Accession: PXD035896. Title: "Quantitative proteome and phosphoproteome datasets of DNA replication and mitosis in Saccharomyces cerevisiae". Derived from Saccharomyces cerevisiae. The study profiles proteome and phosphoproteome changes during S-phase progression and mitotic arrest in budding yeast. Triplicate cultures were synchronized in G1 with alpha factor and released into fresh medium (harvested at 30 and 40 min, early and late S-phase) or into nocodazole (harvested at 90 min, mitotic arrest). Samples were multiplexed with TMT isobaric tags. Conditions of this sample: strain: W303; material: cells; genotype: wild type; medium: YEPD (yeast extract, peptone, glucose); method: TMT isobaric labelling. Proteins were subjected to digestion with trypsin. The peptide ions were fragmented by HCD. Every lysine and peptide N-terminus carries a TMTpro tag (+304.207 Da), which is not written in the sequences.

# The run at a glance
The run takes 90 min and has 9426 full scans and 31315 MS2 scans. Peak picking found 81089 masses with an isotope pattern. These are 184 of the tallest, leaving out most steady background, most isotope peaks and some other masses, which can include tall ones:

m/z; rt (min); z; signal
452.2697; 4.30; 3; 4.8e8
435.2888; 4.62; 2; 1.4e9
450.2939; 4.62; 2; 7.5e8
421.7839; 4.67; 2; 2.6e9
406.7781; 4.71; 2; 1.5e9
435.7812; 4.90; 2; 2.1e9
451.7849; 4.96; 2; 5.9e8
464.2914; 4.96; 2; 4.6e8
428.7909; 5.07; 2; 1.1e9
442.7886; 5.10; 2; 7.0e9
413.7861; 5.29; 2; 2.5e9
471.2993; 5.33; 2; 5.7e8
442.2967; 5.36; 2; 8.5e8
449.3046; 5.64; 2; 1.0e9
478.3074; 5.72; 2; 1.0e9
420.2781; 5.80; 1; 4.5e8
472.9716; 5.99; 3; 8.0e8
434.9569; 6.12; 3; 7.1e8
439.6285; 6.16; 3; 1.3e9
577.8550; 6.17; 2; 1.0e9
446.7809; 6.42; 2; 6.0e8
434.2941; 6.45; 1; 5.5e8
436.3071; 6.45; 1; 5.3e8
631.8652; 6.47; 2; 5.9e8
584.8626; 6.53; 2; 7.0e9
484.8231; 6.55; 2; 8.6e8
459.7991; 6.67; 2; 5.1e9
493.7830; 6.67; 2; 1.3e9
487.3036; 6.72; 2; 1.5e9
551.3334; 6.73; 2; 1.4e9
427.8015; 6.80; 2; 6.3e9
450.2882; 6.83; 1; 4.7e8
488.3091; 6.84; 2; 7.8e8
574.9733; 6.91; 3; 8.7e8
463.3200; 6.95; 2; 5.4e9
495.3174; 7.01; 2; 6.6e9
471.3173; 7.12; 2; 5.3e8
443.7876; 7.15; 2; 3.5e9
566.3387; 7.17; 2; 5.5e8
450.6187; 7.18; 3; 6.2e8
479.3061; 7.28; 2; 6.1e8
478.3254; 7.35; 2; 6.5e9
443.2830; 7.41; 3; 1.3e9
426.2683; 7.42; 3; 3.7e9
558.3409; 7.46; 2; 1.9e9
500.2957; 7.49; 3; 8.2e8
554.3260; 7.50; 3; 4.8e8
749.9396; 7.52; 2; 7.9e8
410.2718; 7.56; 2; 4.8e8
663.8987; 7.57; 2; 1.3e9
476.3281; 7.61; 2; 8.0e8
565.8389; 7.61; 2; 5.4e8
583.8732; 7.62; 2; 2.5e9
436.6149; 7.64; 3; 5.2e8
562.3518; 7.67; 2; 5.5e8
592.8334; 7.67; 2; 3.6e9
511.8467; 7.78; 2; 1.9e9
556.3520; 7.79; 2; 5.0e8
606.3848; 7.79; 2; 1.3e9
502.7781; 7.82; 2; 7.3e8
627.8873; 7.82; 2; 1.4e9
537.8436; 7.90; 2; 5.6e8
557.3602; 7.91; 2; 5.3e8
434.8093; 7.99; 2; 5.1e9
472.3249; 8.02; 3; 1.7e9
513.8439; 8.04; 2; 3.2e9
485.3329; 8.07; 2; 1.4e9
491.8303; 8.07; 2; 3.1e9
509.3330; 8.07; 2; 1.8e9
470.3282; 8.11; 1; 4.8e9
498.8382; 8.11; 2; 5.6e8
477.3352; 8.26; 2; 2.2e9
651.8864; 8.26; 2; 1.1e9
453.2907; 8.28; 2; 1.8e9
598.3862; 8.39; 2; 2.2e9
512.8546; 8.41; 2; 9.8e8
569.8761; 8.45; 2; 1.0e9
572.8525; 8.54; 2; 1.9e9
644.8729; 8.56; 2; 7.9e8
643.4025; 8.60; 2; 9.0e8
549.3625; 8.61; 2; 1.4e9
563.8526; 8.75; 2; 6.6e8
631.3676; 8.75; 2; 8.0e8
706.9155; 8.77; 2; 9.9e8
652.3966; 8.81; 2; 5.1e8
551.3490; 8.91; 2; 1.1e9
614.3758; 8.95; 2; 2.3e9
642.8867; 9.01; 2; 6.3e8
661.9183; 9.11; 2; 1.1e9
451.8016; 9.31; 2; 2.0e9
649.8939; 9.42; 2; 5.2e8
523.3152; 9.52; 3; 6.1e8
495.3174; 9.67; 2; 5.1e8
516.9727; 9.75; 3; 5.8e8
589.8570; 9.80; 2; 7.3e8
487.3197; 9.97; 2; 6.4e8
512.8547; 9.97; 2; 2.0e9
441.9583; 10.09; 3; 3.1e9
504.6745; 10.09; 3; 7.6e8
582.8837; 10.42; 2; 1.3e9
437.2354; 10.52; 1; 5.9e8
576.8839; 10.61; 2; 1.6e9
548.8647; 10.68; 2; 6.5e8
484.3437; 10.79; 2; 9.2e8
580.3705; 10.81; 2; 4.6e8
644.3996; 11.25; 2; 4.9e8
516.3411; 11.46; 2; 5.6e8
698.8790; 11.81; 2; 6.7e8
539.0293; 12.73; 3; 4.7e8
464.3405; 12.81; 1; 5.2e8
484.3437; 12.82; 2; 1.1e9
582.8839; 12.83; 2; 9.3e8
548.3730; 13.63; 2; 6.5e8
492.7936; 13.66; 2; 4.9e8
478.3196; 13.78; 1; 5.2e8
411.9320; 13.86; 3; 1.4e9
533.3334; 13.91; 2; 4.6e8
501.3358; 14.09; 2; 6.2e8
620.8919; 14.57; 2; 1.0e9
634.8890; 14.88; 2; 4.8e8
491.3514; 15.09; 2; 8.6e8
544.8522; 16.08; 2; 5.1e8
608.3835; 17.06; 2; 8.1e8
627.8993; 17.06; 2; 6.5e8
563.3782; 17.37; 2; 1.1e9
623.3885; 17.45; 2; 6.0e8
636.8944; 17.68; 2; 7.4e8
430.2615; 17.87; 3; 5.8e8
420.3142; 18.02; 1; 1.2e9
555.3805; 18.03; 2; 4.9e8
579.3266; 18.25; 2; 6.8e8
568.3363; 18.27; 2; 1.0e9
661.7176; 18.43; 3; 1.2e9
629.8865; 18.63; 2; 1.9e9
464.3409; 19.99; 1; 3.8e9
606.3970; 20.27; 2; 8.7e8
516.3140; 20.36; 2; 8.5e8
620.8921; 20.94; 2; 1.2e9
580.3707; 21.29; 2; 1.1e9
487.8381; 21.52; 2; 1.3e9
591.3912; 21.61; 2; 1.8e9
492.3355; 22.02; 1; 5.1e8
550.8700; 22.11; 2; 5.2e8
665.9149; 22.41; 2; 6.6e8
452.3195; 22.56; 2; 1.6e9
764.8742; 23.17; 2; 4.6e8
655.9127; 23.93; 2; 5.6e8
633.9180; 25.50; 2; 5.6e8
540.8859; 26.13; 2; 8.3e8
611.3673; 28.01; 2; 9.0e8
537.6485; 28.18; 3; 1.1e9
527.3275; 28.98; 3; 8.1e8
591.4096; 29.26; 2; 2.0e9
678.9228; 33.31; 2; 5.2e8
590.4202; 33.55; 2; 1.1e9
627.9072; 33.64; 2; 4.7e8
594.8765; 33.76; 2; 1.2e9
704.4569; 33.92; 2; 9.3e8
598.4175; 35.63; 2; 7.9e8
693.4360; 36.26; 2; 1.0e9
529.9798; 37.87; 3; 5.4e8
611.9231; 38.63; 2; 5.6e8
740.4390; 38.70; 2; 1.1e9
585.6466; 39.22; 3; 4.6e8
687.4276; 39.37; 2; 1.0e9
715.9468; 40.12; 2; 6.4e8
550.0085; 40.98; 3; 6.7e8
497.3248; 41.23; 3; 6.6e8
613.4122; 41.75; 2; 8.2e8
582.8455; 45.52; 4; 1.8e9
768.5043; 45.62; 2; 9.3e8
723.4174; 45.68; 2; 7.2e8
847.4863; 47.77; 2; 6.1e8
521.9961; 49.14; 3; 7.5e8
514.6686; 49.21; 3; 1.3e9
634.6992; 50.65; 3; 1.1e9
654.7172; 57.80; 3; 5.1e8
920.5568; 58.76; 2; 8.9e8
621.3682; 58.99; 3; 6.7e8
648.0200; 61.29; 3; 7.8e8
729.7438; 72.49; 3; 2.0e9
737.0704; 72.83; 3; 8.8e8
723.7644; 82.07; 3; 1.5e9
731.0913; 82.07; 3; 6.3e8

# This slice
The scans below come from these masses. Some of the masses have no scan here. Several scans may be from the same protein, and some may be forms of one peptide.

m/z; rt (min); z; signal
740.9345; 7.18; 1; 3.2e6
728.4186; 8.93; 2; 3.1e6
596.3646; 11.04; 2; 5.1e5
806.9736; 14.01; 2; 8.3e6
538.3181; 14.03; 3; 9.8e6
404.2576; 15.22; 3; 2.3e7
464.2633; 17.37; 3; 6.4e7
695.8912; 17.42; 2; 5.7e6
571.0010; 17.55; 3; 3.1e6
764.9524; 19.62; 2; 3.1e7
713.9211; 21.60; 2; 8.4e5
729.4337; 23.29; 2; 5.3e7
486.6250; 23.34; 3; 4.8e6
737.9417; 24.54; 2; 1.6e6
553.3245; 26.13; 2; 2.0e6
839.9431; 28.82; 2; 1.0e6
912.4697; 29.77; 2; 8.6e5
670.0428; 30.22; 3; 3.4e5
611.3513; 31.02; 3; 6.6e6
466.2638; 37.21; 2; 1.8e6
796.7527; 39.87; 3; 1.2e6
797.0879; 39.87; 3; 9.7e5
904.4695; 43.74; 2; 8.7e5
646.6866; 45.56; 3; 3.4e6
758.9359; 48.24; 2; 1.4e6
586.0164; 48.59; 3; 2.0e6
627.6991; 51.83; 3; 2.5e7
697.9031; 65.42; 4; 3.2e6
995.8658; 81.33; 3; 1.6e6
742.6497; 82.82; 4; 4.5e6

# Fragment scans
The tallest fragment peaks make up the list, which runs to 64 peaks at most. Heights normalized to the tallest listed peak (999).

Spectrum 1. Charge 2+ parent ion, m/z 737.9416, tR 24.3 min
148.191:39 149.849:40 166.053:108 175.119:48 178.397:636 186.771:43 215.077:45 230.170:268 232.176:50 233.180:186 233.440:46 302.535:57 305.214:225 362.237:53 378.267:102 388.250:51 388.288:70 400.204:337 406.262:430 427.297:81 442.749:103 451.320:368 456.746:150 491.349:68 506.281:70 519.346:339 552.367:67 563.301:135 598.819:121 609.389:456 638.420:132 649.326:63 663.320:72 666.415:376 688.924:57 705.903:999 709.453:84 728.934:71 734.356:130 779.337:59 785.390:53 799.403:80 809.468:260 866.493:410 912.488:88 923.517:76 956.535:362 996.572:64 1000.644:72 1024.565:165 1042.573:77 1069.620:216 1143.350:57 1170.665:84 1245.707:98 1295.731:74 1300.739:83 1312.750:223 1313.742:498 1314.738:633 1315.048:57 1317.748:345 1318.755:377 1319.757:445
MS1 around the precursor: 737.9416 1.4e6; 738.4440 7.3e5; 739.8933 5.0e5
Possible peptides:
* TLFAEGTK, 0.99
From: Endochitinase (CTS1, P29029)
Ion assignments:
451.320,y1
552.367,y2
609.389,y3
809.468,y5
956.535,y6
1069.620,y7
406.262,b1
519.346,b2
666.415,b3
866.493,b5
923.517,b6
1024.565,b7
378.267,a1
491.349,a2
638.420,a3
996.572,a7
728.934,prec-18^2+
305.214,cleaved tag

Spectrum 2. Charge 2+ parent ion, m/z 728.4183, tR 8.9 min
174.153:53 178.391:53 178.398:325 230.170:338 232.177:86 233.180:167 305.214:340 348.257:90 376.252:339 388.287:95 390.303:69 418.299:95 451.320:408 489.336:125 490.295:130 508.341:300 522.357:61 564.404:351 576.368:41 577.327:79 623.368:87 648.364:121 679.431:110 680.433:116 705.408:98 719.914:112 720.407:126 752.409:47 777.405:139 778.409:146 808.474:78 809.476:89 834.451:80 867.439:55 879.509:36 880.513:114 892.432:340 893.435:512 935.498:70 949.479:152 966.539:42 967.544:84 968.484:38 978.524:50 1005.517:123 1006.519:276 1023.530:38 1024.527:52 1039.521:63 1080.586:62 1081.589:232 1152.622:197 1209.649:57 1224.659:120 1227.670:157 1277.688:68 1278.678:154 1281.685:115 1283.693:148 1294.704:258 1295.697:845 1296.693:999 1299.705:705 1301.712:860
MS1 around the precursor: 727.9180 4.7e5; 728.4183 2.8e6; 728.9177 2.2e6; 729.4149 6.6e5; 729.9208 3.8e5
Possible peptides:
* ANSAEDLK, 0.99
From: Ankyrin repeat-containing protein YAR1 (YAR1, P46683)
Ion assignments:
451.320,y1
564.404,y2
679.431,y3
808.474,y4
879.509,y5
966.539,y6
1080.586,y7
376.252,b1
490.295,b2
577.327,b3
648.364,b4
777.405,b5
892.432,b6
1005.517,b7
348.257,a1
305.214,cleaved tag

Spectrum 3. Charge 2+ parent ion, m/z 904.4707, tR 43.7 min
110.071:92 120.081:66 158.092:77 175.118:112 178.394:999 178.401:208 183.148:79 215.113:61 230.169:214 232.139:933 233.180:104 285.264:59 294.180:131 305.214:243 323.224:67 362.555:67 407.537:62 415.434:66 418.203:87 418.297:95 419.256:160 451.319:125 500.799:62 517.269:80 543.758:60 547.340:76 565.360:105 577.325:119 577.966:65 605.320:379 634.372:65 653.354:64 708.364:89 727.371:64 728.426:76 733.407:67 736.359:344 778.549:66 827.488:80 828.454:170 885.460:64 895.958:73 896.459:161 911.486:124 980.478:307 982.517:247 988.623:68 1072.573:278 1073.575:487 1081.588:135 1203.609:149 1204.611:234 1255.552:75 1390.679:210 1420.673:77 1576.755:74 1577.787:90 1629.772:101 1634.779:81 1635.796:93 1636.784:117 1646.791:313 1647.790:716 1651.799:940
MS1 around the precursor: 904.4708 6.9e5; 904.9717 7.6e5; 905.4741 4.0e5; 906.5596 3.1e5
Possible peptides:
* NGEMPFPITVADGR, 0.99
From: Lysophospholipase 1 (PLB1, P39105)
Ion assignments:
175.118,y1
232.139,y2
418.203,y4
517.269,y5
828.454,y8
1072.573,y10
1203.609,y11
419.256,b1
605.320,b3
736.359,b4
980.478,b6
158.092,y1-17
215.113,y2-17
577.325,a3
708.364,a4
895.958,prec-17^2+
120.081,immonium F
305.214,cleaved tag

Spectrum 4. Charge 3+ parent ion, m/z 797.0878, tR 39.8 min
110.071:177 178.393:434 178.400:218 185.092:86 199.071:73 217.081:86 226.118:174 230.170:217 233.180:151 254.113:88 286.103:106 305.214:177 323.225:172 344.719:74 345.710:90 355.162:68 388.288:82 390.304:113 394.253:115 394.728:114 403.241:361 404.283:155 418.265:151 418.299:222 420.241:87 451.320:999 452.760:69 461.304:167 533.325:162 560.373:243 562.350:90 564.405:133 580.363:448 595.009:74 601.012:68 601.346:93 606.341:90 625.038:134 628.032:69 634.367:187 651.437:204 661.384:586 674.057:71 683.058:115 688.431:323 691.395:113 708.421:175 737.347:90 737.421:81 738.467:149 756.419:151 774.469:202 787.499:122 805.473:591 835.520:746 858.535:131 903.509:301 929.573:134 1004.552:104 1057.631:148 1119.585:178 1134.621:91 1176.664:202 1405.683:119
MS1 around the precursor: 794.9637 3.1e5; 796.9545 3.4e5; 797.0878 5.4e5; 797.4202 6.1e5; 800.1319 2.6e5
Possible peptides:
* DLQLETDSESMPSSLK with an M+1 precursor, 0.99
From: U2 small nuclear ribonucleoprotein A' (LEA1, Q08963)
Ion assignments:
451.320,y1
564.405,y2
651.437,y3
738.467,y4
835.520,y5
418.265,y5^2+
420.241,b1
533.325,b2
661.384,b3
774.469,b4
903.509,b5
1004.552,b6
1119.585,b7
305.214,cleaved tag

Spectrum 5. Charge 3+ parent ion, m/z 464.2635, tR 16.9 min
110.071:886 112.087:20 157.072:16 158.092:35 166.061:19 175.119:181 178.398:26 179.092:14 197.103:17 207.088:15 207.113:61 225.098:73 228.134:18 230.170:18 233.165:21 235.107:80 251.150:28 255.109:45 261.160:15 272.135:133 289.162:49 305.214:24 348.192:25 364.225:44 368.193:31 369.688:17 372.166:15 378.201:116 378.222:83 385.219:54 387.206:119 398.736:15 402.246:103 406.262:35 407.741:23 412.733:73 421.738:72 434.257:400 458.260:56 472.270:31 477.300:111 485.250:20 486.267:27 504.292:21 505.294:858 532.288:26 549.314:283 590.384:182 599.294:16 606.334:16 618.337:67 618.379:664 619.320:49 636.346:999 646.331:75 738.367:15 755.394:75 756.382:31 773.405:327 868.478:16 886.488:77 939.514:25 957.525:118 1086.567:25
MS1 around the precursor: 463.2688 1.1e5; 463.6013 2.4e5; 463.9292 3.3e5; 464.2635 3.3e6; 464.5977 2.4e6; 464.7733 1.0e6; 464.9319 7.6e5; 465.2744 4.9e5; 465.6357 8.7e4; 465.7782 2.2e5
Possible peptides:
* EALHSFLNR, 0.99
From: Lysophospholipase 1 (PLB1, P39105)
Ion assignments:
175.119,y1
289.162,y2
402.246,y3
549.314,y4
636.346,y5
773.405,y6
387.206,y6^2+
886.488,y7
957.525,y8
434.257,b1
505.294,b2
618.379,b3
378.222,b4^2+
421.738,b5^2+
158.092,y1-17
272.135,y2-17
385.219,y3-17
532.288,y4-17
618.337,y5-18
619.320,y5-17
755.394,y6-18
756.382,y6-17
378.201,y6-18^2+
868.478,y7-18
939.514,y8-18
412.733,b5-18^2+
486.267,b6-18^2+
406.262,a1
477.300,a2
590.384,a3
458.260,prec-18^3+
197.103,internal HS-28
207.088,internal HS-18
207.113,internal SF-28
225.098,internal HS
228.134,internal LN
233.165,internal FL-28
235.107,internal SF
251.150,internal LH
261.160,internal FL
348.192,internal SFL
372.166,internal HSF
485.250,internal LHSF
110.071,immonium H
112.087,immonium R-17
305.214,cleaved tag

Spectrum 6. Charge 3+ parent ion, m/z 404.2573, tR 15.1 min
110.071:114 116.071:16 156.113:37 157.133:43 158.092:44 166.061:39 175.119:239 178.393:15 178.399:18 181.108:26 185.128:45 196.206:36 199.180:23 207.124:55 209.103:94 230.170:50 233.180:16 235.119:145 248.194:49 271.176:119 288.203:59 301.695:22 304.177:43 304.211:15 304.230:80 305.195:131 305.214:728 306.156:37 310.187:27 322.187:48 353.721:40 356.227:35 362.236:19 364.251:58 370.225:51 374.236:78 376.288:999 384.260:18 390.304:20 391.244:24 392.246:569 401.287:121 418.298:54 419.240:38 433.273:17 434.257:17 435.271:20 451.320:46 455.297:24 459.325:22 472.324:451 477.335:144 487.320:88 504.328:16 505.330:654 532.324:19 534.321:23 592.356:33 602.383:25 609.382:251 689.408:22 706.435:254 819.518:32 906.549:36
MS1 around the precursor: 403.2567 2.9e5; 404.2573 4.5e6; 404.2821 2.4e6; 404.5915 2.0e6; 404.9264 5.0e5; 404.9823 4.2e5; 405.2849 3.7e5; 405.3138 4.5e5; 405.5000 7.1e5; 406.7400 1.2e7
Possible peptides:
* SLPHAILR, 0.99
From: Actin (ACT1, P60010)
Ion assignments:
175.119,y1
288.203,y2
401.287,y3
472.324,y4
609.382,y5
305.195,y5^2+
706.435,y6
353.721,y6^2+
819.518,y7
392.246,b1
505.330,b2
602.383,b3
370.225,b4^2+
158.092,y1-17
271.176,y2-17
384.260,y3-17
455.297,y4-17
592.356,y5-17
689.408,y6-17
487.320,b2-18
364.251,a1
477.335,a2
157.133,internal AI-28
181.108,internal HA-28
185.128,internal AI
207.124,internal PH-28
209.103,internal HA
235.119,internal PH
306.156,internal PHA
322.187,internal HAI
419.240,internal LPHA
435.271,internal HAIL
532.324,internal PHAIL
110.071,immonium H
305.214,cleaved tag

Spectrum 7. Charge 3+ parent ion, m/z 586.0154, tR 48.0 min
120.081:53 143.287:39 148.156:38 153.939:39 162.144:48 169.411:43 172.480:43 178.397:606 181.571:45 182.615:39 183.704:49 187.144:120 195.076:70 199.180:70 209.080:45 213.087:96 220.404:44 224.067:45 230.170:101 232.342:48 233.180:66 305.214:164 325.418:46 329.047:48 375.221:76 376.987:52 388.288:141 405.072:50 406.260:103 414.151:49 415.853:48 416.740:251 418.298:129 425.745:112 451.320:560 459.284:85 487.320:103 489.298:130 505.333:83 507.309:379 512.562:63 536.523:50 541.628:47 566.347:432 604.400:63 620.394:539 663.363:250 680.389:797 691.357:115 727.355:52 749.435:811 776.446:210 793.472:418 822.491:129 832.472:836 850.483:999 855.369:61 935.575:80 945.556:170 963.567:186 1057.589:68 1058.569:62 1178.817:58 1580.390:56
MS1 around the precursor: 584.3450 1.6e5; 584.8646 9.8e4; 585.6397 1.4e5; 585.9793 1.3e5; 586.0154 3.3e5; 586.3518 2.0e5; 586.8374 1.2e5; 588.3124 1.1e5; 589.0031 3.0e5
Possible peptides:
* TTLETILNDK, 0.99
From: ADP-ribosylation factor guanine nucleotide-exchange factor SEC7 (SEC7, P11075)
Ion assignments:
451.320,y1
566.347,y2
680.389,y3
793.472,y4
406.260,b1
507.309,b2
620.394,b3
749.435,b4
850.483,b5
963.567,b6
663.363,y3-17
776.446,y4-17
489.298,b2-18
832.472,b5-18
945.556,b6-18
822.491,a5
935.575,a6
305.214,cleaved tag

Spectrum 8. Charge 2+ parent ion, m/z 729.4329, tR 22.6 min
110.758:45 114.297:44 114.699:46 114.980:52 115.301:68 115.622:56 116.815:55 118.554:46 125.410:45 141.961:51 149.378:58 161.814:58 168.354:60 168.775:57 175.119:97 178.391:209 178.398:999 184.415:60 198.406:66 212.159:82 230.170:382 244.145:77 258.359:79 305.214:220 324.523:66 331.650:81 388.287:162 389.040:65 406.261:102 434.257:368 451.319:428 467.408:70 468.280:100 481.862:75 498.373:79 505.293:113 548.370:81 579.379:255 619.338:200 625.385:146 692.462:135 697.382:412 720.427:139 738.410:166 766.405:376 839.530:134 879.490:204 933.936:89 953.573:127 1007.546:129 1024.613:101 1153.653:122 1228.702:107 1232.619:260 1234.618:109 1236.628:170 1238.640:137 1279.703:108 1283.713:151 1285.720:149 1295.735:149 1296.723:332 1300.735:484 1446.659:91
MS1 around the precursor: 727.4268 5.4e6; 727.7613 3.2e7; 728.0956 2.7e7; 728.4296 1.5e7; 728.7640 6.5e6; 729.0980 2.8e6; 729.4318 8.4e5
Possible peptides:
* EANFLQK, 0.99
From: Lysophospholipase 1 (PLB1, P39105)
Ion assignments:
451.319,y1
579.379,y2
692.462,y3
839.530,y4
953.573,y5
1024.613,y6
434.257,b1
505.293,b2
619.338,b3
766.405,b4
879.490,b5
1007.546,b6
406.261,a1
738.410,a4
720.427,prec-18^2+
305.214,cleaved tag

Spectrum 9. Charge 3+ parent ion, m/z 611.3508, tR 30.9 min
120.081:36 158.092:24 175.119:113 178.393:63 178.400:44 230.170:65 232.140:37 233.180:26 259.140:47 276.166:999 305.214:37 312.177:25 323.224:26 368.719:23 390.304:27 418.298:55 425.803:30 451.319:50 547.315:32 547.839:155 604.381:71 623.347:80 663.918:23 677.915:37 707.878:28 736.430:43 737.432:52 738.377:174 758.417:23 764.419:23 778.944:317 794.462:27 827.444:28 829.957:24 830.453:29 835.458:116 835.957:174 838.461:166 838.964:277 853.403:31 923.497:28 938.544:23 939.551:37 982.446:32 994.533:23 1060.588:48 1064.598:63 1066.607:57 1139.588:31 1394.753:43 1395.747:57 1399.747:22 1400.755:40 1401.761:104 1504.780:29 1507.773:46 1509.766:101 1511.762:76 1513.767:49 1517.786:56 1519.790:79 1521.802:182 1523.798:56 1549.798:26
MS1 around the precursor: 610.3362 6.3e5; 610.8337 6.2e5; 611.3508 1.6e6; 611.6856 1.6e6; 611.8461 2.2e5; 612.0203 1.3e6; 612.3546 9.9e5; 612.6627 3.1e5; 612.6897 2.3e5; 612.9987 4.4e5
Possible peptides:
* IKEDLFSDTR, 0.99
From: Ribosomal RNA-processing protein 1 (RRP1, P35178)
Ion assignments:
175.119,y1
276.166,y2
738.377,y6
853.403,y7
982.446,y8
707.878,y9^2+
418.298,b1
425.803,b2^2+
547.839,b4^2+
604.381,b5^2+
677.915,b6^2+
778.944,b8^2+
158.092,y1-17
259.140,y2-17
390.304,a1
120.081,immonium F
305.214,cleaved tag

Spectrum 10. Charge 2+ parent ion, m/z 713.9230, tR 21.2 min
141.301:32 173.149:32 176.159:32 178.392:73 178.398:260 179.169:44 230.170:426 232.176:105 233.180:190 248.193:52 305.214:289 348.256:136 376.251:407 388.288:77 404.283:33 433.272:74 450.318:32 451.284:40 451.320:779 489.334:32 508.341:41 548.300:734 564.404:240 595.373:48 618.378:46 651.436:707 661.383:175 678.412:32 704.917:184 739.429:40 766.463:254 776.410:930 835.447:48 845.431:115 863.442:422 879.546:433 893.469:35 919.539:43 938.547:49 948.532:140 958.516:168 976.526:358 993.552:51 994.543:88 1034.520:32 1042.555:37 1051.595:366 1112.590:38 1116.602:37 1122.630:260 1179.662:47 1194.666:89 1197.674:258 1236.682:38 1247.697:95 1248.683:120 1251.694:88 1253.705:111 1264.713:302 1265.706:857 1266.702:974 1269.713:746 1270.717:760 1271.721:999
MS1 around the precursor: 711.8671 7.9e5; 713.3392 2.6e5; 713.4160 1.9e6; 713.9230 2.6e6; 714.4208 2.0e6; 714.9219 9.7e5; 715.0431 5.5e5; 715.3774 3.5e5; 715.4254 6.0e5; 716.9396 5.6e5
Possible peptides:
* AGDLDSLK, 0.98
From: Ankyrin repeat-containing protein YAR1 (YAR1, P46683)
Ion assignments:
451.320,y1
564.404,y2
651.436,y3
766.463,y4
879.546,y5
1051.595,y7
376.251,b1
433.272,b2
548.300,b3
661.383,b4
776.410,b5
863.442,b6
976.526,b7
845.431,b6-18
958.516,b7-18
348.256,a1
835.447,a6
948.532,a7
704.917,prec-18^2+
305.214,cleaved tag

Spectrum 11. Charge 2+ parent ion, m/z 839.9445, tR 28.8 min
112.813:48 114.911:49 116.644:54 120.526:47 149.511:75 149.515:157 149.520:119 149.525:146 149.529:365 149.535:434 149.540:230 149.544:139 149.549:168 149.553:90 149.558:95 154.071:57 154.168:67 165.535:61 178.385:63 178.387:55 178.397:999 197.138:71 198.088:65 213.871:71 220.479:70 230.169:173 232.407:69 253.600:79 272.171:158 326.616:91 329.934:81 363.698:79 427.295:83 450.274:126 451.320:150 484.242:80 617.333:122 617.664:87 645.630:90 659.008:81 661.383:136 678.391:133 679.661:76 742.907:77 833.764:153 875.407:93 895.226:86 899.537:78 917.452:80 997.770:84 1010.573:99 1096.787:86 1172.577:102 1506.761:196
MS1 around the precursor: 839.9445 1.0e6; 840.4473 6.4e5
Possible peptides: no confident match

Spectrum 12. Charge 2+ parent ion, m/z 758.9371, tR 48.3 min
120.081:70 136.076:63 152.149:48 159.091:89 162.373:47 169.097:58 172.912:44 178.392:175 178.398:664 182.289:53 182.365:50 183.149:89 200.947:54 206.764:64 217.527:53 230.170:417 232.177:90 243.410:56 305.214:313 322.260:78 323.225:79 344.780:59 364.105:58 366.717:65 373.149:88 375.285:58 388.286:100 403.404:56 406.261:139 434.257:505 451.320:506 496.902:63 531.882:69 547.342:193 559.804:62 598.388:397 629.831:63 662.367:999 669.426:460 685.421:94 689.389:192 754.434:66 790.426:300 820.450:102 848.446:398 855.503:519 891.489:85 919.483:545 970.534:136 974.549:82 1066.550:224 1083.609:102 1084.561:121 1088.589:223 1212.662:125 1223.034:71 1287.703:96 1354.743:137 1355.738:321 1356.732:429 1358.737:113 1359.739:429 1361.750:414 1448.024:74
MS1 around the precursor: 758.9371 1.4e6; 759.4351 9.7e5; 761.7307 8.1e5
Possible peptides:
* ELDWAFK, 0.99
From: Uroporphyrinogen decarboxylase (HEM12, P32347)
Ion assignments:
451.320,y1
598.388,y2
669.426,y3
855.503,y4
970.534,y5
1083.609,y6
434.257,b1
547.342,b2
662.367,b3
848.446,b4
919.483,b5
1066.550,b6
406.261,a1
820.450,a4
891.489,a5
373.149,internal DWA
120.081,immonium F
159.091,immonium W
305.214,cleaved tag

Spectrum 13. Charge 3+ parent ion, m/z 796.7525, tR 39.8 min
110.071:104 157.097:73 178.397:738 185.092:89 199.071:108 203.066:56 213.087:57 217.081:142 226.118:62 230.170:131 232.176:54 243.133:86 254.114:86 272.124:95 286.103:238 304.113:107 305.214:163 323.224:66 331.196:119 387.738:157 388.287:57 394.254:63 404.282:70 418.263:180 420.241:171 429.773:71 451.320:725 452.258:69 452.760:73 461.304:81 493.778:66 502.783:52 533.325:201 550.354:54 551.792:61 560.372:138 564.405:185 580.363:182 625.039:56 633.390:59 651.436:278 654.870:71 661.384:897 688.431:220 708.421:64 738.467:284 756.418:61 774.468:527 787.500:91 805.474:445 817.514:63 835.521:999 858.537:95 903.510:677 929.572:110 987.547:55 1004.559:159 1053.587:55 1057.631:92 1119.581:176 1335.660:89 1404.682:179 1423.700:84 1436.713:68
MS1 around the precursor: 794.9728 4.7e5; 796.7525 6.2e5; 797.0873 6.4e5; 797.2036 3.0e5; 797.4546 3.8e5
Possible peptides:
* DLQLETDSESMPSSLK, 0.99
From: U2 small nuclear ribonucleoprotein A' (LEA1, Q08963)
Ion assignments:
451.320,y1
564.405,y2
651.436,y3
738.467,y4
835.521,y5
418.263,y5^2+
1053.587,y7
420.241,b1
533.325,b2
661.384,b3
774.468,b4
903.510,b5
1004.559,b6
1119.581,b7
1335.660,b9
817.514,y5-18
1404.682,b10-18
633.390,a3
157.097,internal PS-28
185.092,internal PS
199.071,internal TD-18
203.066,internal DS
217.081,internal TD
243.133,internal LE
254.114,internal PSS-18
272.124,internal PSS
286.103,internal TDS-18
304.113,internal TDS
305.214,cleaved tag

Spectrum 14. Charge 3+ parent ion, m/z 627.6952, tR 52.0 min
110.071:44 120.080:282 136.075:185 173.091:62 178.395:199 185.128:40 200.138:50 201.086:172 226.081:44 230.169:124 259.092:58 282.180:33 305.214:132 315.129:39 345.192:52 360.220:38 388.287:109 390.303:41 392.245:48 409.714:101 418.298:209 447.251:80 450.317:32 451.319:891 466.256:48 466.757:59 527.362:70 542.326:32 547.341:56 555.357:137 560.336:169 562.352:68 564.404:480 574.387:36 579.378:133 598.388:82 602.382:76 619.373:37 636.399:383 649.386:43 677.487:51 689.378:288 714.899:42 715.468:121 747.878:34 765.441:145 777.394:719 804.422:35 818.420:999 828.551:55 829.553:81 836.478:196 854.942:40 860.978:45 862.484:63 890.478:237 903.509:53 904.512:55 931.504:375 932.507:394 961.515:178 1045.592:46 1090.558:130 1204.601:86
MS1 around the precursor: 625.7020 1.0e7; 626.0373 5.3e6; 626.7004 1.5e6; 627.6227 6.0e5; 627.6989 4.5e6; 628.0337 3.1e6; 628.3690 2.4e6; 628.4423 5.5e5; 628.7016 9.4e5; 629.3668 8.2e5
Possible peptides:
* IEDDIAENIIK, 0.90
From: GTPase-activating protein GYP2 (MDR1, P53258)
Ion assignments:
451.319,y1
564.404,y2
677.487,y3
418.298,b1
547.341,b2
777.394,b4
890.478,b5
961.515,b6
1090.558,b7
1204.601,b8
390.303,a1
862.484,a5
315.129,internal AEN
305.214,cleaved tag

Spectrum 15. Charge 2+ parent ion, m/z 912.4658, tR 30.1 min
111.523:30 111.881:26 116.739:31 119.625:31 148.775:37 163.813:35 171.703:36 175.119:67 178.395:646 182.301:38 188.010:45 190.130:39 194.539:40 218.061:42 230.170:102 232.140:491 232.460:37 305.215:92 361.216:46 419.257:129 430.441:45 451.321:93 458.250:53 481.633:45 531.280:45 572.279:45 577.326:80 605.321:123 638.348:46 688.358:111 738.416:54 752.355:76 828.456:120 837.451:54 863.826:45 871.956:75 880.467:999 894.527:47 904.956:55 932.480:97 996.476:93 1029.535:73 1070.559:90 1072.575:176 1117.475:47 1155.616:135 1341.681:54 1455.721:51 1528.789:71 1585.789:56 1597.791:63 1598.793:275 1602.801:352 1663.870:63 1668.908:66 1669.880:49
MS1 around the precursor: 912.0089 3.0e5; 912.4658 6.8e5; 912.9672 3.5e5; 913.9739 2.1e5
Relative to scan 3, the neutral mass is about 15.99 Da heavier. Recurring here: that scan's b1, b3, y1, y2, y8 and y10. Moved by the same mass: scan 3's b4 to 752.355, b6 to 996.476.
Possible peptides:
* NGEM[+15.9949]PFPITVADGR, 0.90
From: Lysophospholipase 1 (PLB1, P39105)
Ion assignments:
175.119,y1
232.140,y2
828.456,y8
1072.575,y10
419.257,b1
605.321,b3
752.355,b4
996.476,b6
1155.616,y11-64
1341.681,y13-64
688.358,b4-64
932.480,b6-64
1029.535,b7-64
1528.789,b12-64
577.326,a3
880.467,prec-64^2+
305.215,cleaved tag

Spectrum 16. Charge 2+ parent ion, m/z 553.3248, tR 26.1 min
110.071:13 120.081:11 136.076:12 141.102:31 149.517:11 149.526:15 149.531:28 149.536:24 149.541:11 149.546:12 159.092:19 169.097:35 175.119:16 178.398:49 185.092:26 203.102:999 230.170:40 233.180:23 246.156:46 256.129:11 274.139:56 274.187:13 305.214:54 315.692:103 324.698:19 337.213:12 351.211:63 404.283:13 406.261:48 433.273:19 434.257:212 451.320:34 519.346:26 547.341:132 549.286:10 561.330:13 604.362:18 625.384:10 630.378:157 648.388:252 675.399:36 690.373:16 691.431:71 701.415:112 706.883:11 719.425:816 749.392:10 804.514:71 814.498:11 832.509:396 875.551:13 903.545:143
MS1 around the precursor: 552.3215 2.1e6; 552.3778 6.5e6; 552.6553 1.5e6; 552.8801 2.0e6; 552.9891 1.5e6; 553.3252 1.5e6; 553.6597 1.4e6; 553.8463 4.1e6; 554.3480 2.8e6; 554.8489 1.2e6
Possible peptides:
* EITALAPS, 0.99
From: Actin (ACT1, P60010)
Ion assignments:
203.102,y2
274.139,y3
434.257,b1
547.341,b2
648.388,b3
719.425,b4
832.509,b5
903.545,b6
185.092,y2-18
256.129,y3-18
630.378,b3-18
701.415,b4-18
814.498,b5-18
406.261,a1
519.346,a2
691.431,a4
804.514,a5
875.551,a6
141.102,internal AP-28
169.097,internal AP
305.214,cleaved tag

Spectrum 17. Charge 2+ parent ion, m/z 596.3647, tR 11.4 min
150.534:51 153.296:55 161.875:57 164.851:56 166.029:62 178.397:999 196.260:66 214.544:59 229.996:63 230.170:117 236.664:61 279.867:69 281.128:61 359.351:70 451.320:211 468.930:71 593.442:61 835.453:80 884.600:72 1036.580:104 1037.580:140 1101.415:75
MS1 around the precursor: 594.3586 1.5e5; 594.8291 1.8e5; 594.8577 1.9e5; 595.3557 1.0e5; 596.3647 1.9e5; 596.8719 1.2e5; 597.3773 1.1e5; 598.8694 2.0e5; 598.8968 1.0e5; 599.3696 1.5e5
Possible peptides: unknown

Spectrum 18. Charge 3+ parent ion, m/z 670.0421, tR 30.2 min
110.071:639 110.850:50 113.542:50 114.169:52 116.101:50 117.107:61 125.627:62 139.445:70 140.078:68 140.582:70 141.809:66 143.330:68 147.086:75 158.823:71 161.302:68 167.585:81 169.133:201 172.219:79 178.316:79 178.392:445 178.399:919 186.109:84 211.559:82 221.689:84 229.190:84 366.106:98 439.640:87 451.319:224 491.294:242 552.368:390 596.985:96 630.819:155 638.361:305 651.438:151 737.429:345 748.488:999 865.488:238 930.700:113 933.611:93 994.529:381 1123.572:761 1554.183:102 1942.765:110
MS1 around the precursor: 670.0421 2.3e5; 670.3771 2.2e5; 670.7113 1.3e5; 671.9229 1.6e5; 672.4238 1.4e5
Possible peptides:
* WFVQEEHPVTK, 0.99
From: Oxysterol-binding protein homolog 1 (SWH1, P35845)
Ion assignments:
451.319,y1
552.368,y2
651.438,y3
748.488,y4
491.294,b1
638.361,b2
737.429,b3
865.488,b4
994.529,b5
1123.572,b6
630.819,b7^2+
110.071,immonium H

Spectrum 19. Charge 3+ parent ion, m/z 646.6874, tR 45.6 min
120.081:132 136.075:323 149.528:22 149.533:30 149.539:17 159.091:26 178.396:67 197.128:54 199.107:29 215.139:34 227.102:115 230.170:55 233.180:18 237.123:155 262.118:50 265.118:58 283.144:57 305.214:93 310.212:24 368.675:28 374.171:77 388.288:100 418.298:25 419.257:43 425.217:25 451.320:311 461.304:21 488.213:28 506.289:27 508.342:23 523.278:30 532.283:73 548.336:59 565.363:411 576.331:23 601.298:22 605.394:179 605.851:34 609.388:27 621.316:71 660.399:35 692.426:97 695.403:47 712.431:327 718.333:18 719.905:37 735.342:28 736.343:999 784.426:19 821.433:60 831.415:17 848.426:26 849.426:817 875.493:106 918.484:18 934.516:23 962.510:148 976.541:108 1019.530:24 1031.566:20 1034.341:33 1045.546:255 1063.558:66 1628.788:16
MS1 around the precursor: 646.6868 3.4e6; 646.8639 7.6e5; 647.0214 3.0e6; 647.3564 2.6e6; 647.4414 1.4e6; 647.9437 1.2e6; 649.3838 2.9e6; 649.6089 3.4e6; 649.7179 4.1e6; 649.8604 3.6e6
Possible peptides:
* NSDDLITYFNK, 0.99
From: Increased recombination centers protein 21 (IRC21, Q04772)
Ion assignments:
451.320,y1
565.363,y2
712.431,y3
875.493,y4
976.541,y5
419.257,b1
506.289,b2
621.316,b3
736.343,b4
849.426,b5
962.510,b6
1063.558,b7
548.336,y2-17
695.403,y3-17
718.333,b4-18
831.415,b5-18
1045.546,b7-18
821.433,a5
934.516,a6
197.128,internal IT-18
215.139,internal IT
237.123,internal TY-28
262.118,internal FN
265.118,internal TY
120.081,immonium F
136.075,immonium Y
305.214,cleaved tag

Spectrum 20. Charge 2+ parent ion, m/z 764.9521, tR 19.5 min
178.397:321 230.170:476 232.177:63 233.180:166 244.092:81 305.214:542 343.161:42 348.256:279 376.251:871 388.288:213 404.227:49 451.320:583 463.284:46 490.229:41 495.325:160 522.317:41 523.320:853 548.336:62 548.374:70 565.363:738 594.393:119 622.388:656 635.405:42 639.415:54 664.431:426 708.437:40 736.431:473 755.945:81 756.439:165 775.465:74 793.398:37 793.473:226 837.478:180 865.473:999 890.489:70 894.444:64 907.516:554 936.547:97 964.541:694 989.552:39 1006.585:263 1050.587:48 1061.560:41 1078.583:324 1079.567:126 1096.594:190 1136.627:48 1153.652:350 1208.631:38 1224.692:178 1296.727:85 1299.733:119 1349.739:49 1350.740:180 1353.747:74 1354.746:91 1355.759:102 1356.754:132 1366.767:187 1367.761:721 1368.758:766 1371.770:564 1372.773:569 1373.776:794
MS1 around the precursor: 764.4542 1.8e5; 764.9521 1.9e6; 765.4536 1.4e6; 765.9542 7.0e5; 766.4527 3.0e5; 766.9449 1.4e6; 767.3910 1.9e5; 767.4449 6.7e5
Possible peptides:
* AFVNEVNK, 0.99
From: Ankyrin repeat-containing protein YAR1 (YAR1, P46683)
Ion assignments:
451.320,y1
565.363,y2
664.431,y3
793.473,y4
907.516,y5
1006.585,y6
1153.652,y7
376.251,b1
523.320,b2
622.388,b3
736.431,b4
865.473,b5
964.541,b6
1078.583,b7
548.336,y2-17
775.465,y4-18
890.489,y5-17
989.552,y6-17
1136.627,y7-17
1061.560,b7-17
348.256,a1
495.325,a2
594.393,a3
708.437,a4
837.478,a5
936.547,a6
1050.587,a7
755.945,prec-18^2+
756.439,prec-17^2+
244.092,internal NE
343.161,internal VNE
490.229,internal FVNE
305.214,cleaved tag

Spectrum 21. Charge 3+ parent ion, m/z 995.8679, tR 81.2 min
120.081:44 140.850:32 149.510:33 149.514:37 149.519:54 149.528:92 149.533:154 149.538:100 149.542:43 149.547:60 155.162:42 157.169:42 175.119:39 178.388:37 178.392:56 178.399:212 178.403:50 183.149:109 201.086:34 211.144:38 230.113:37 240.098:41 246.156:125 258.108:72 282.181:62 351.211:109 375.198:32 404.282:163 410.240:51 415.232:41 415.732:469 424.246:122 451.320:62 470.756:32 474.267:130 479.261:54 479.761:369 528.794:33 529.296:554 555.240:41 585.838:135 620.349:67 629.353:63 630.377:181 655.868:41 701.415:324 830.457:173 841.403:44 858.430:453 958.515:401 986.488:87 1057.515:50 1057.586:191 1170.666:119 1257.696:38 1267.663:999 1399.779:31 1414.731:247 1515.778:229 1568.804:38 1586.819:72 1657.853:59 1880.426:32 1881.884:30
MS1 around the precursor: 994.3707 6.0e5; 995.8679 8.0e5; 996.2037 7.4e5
Possible peptides:
* LPAN[+0.9840]ENILEDTNAEVSFATSIK, 0.80
From: GTPase-activating protein GYP2 (MDR1, P53258), if the peptide is right
Ion assignments:
451.320,y1
701.415,b4
830.457,b5
1057.586,b7
1170.666,b8
1414.731,b10
1515.778,b11
120.081,immonium F

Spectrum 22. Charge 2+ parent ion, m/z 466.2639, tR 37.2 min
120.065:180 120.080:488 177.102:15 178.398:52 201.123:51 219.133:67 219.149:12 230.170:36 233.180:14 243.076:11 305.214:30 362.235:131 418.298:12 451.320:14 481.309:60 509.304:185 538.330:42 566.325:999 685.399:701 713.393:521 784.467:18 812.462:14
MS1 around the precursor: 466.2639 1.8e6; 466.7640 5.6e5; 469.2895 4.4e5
Possible peptides: none found

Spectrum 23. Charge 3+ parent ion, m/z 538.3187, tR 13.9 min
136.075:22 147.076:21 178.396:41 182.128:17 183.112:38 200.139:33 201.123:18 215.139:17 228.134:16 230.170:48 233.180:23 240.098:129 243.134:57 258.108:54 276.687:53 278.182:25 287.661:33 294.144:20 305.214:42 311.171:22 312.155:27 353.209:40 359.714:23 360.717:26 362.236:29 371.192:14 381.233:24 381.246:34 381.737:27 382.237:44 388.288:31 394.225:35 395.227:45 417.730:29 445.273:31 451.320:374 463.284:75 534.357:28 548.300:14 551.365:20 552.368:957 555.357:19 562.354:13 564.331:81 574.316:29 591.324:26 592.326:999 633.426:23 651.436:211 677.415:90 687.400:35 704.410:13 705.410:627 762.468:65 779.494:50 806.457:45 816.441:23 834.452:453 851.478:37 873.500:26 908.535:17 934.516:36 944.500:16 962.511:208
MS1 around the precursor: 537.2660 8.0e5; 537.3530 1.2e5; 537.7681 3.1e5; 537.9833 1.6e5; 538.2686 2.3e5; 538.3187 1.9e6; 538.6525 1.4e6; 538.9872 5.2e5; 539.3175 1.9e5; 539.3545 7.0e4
Possible peptides:
* GTEIEQVTK, 0.99
From: Ankyrin repeat-containing protein YAR1 (YAR1, P46683)
Ion assignments:
451.320,y1
552.368,y2
276.687,y2^2+
651.436,y3
779.494,y4
908.535,y5
362.236,b1
463.284,b2
592.326,b3
705.410,b4
834.452,b5
962.511,b6
534.357,y2-18
633.426,y3-18
762.468,y4-17
381.246,y4-18^2+
381.737,y4-17^2+
445.273,b2-18
574.316,b3-18
687.400,b4-18
816.441,b5-18
944.500,b6-18
564.331,a3
677.415,a4
806.457,a5
934.516,a6
183.112,internal VT-18
200.139,internal QV-28
201.123,internal VT
215.139,internal EI-28
228.134,internal QV
240.098,internal EQ-18
243.134,internal EI
258.108,internal EQ
371.192,internal IEQ
305.214,cleaved tag

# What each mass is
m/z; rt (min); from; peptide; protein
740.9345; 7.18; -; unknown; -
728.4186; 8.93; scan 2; ANSAEDLK; YAR1
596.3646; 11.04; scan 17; unknown; -
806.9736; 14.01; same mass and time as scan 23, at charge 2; GTEIEQVTK; YAR1
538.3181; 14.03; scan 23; GTEIEQVTK; YAR1
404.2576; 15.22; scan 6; SLPHAILR; ACT1
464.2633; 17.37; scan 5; EALHSFLNR; PLB1
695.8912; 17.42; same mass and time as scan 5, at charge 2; EALHSFLNR; PLB1
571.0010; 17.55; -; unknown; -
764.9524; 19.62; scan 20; AFVNEVNK; YAR1
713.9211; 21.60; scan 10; AGDLDSLK; YAR1
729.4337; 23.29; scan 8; EANFLQK; PLB1
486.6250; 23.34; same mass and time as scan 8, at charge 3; EANFLQK; PLB1
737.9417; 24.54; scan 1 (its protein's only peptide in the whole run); TLFAEGTK; CTS1 (rests on one peptide)
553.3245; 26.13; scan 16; EITALAPS; ACT1
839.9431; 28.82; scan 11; unknown; -
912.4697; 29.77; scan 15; NGEM[+15.9949]PFPITVADGR; PLB1
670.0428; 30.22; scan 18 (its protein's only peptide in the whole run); WFVQEEHPVTK; SWH1 (rests on one peptide)
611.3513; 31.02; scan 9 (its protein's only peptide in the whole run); IKEDLFSDTR; RRP1 (rests on one peptide)
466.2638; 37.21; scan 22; unknown; -
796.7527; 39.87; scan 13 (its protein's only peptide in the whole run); DLQLETDSESMPSSLK; LEA1 (rests on one peptide)
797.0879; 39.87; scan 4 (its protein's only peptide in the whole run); DLQLETDSESMPSSLK with an M+1 precursor; LEA1 (rests on one peptide)
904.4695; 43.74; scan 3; NGEMPFPITVADGR; PLB1
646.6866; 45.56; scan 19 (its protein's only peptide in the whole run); NSDDLITYFNK; IRC21 (rests on one peptide)
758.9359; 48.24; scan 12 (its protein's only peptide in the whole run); ELDWAFK; HEM12 (rests on one peptide)
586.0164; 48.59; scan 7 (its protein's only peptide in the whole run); TTLETILNDK; SEC7 (rests on one peptide)
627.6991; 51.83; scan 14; IEDDIAENIIK; MDR1
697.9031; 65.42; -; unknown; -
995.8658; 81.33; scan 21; LPAN[+0.9840]ENILEDTNAEVSFATSIK (uncertain); MDR1, if the peptide is right
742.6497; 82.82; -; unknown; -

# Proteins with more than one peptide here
- Scans 2, 10, 20 and 23: 4 peptides of Ankyrin repeat-containing protein YAR1 (YAR1, P46683). These scans cover residues 22-29, 76-91 and 174-182 of its 200 residues.
- Scans 3, 5, 8 and 15: 3 peptides of Lysophospholipase 1 (PLB1, P39105). These scans cover residues 66-74, 254-267 and 381-387 of its 664 residues.
- Scans 6 and 16: 2 peptides of Actin (ACT1, P60010). These scans cover residues 170-177 and 316-323 of its 375 residues.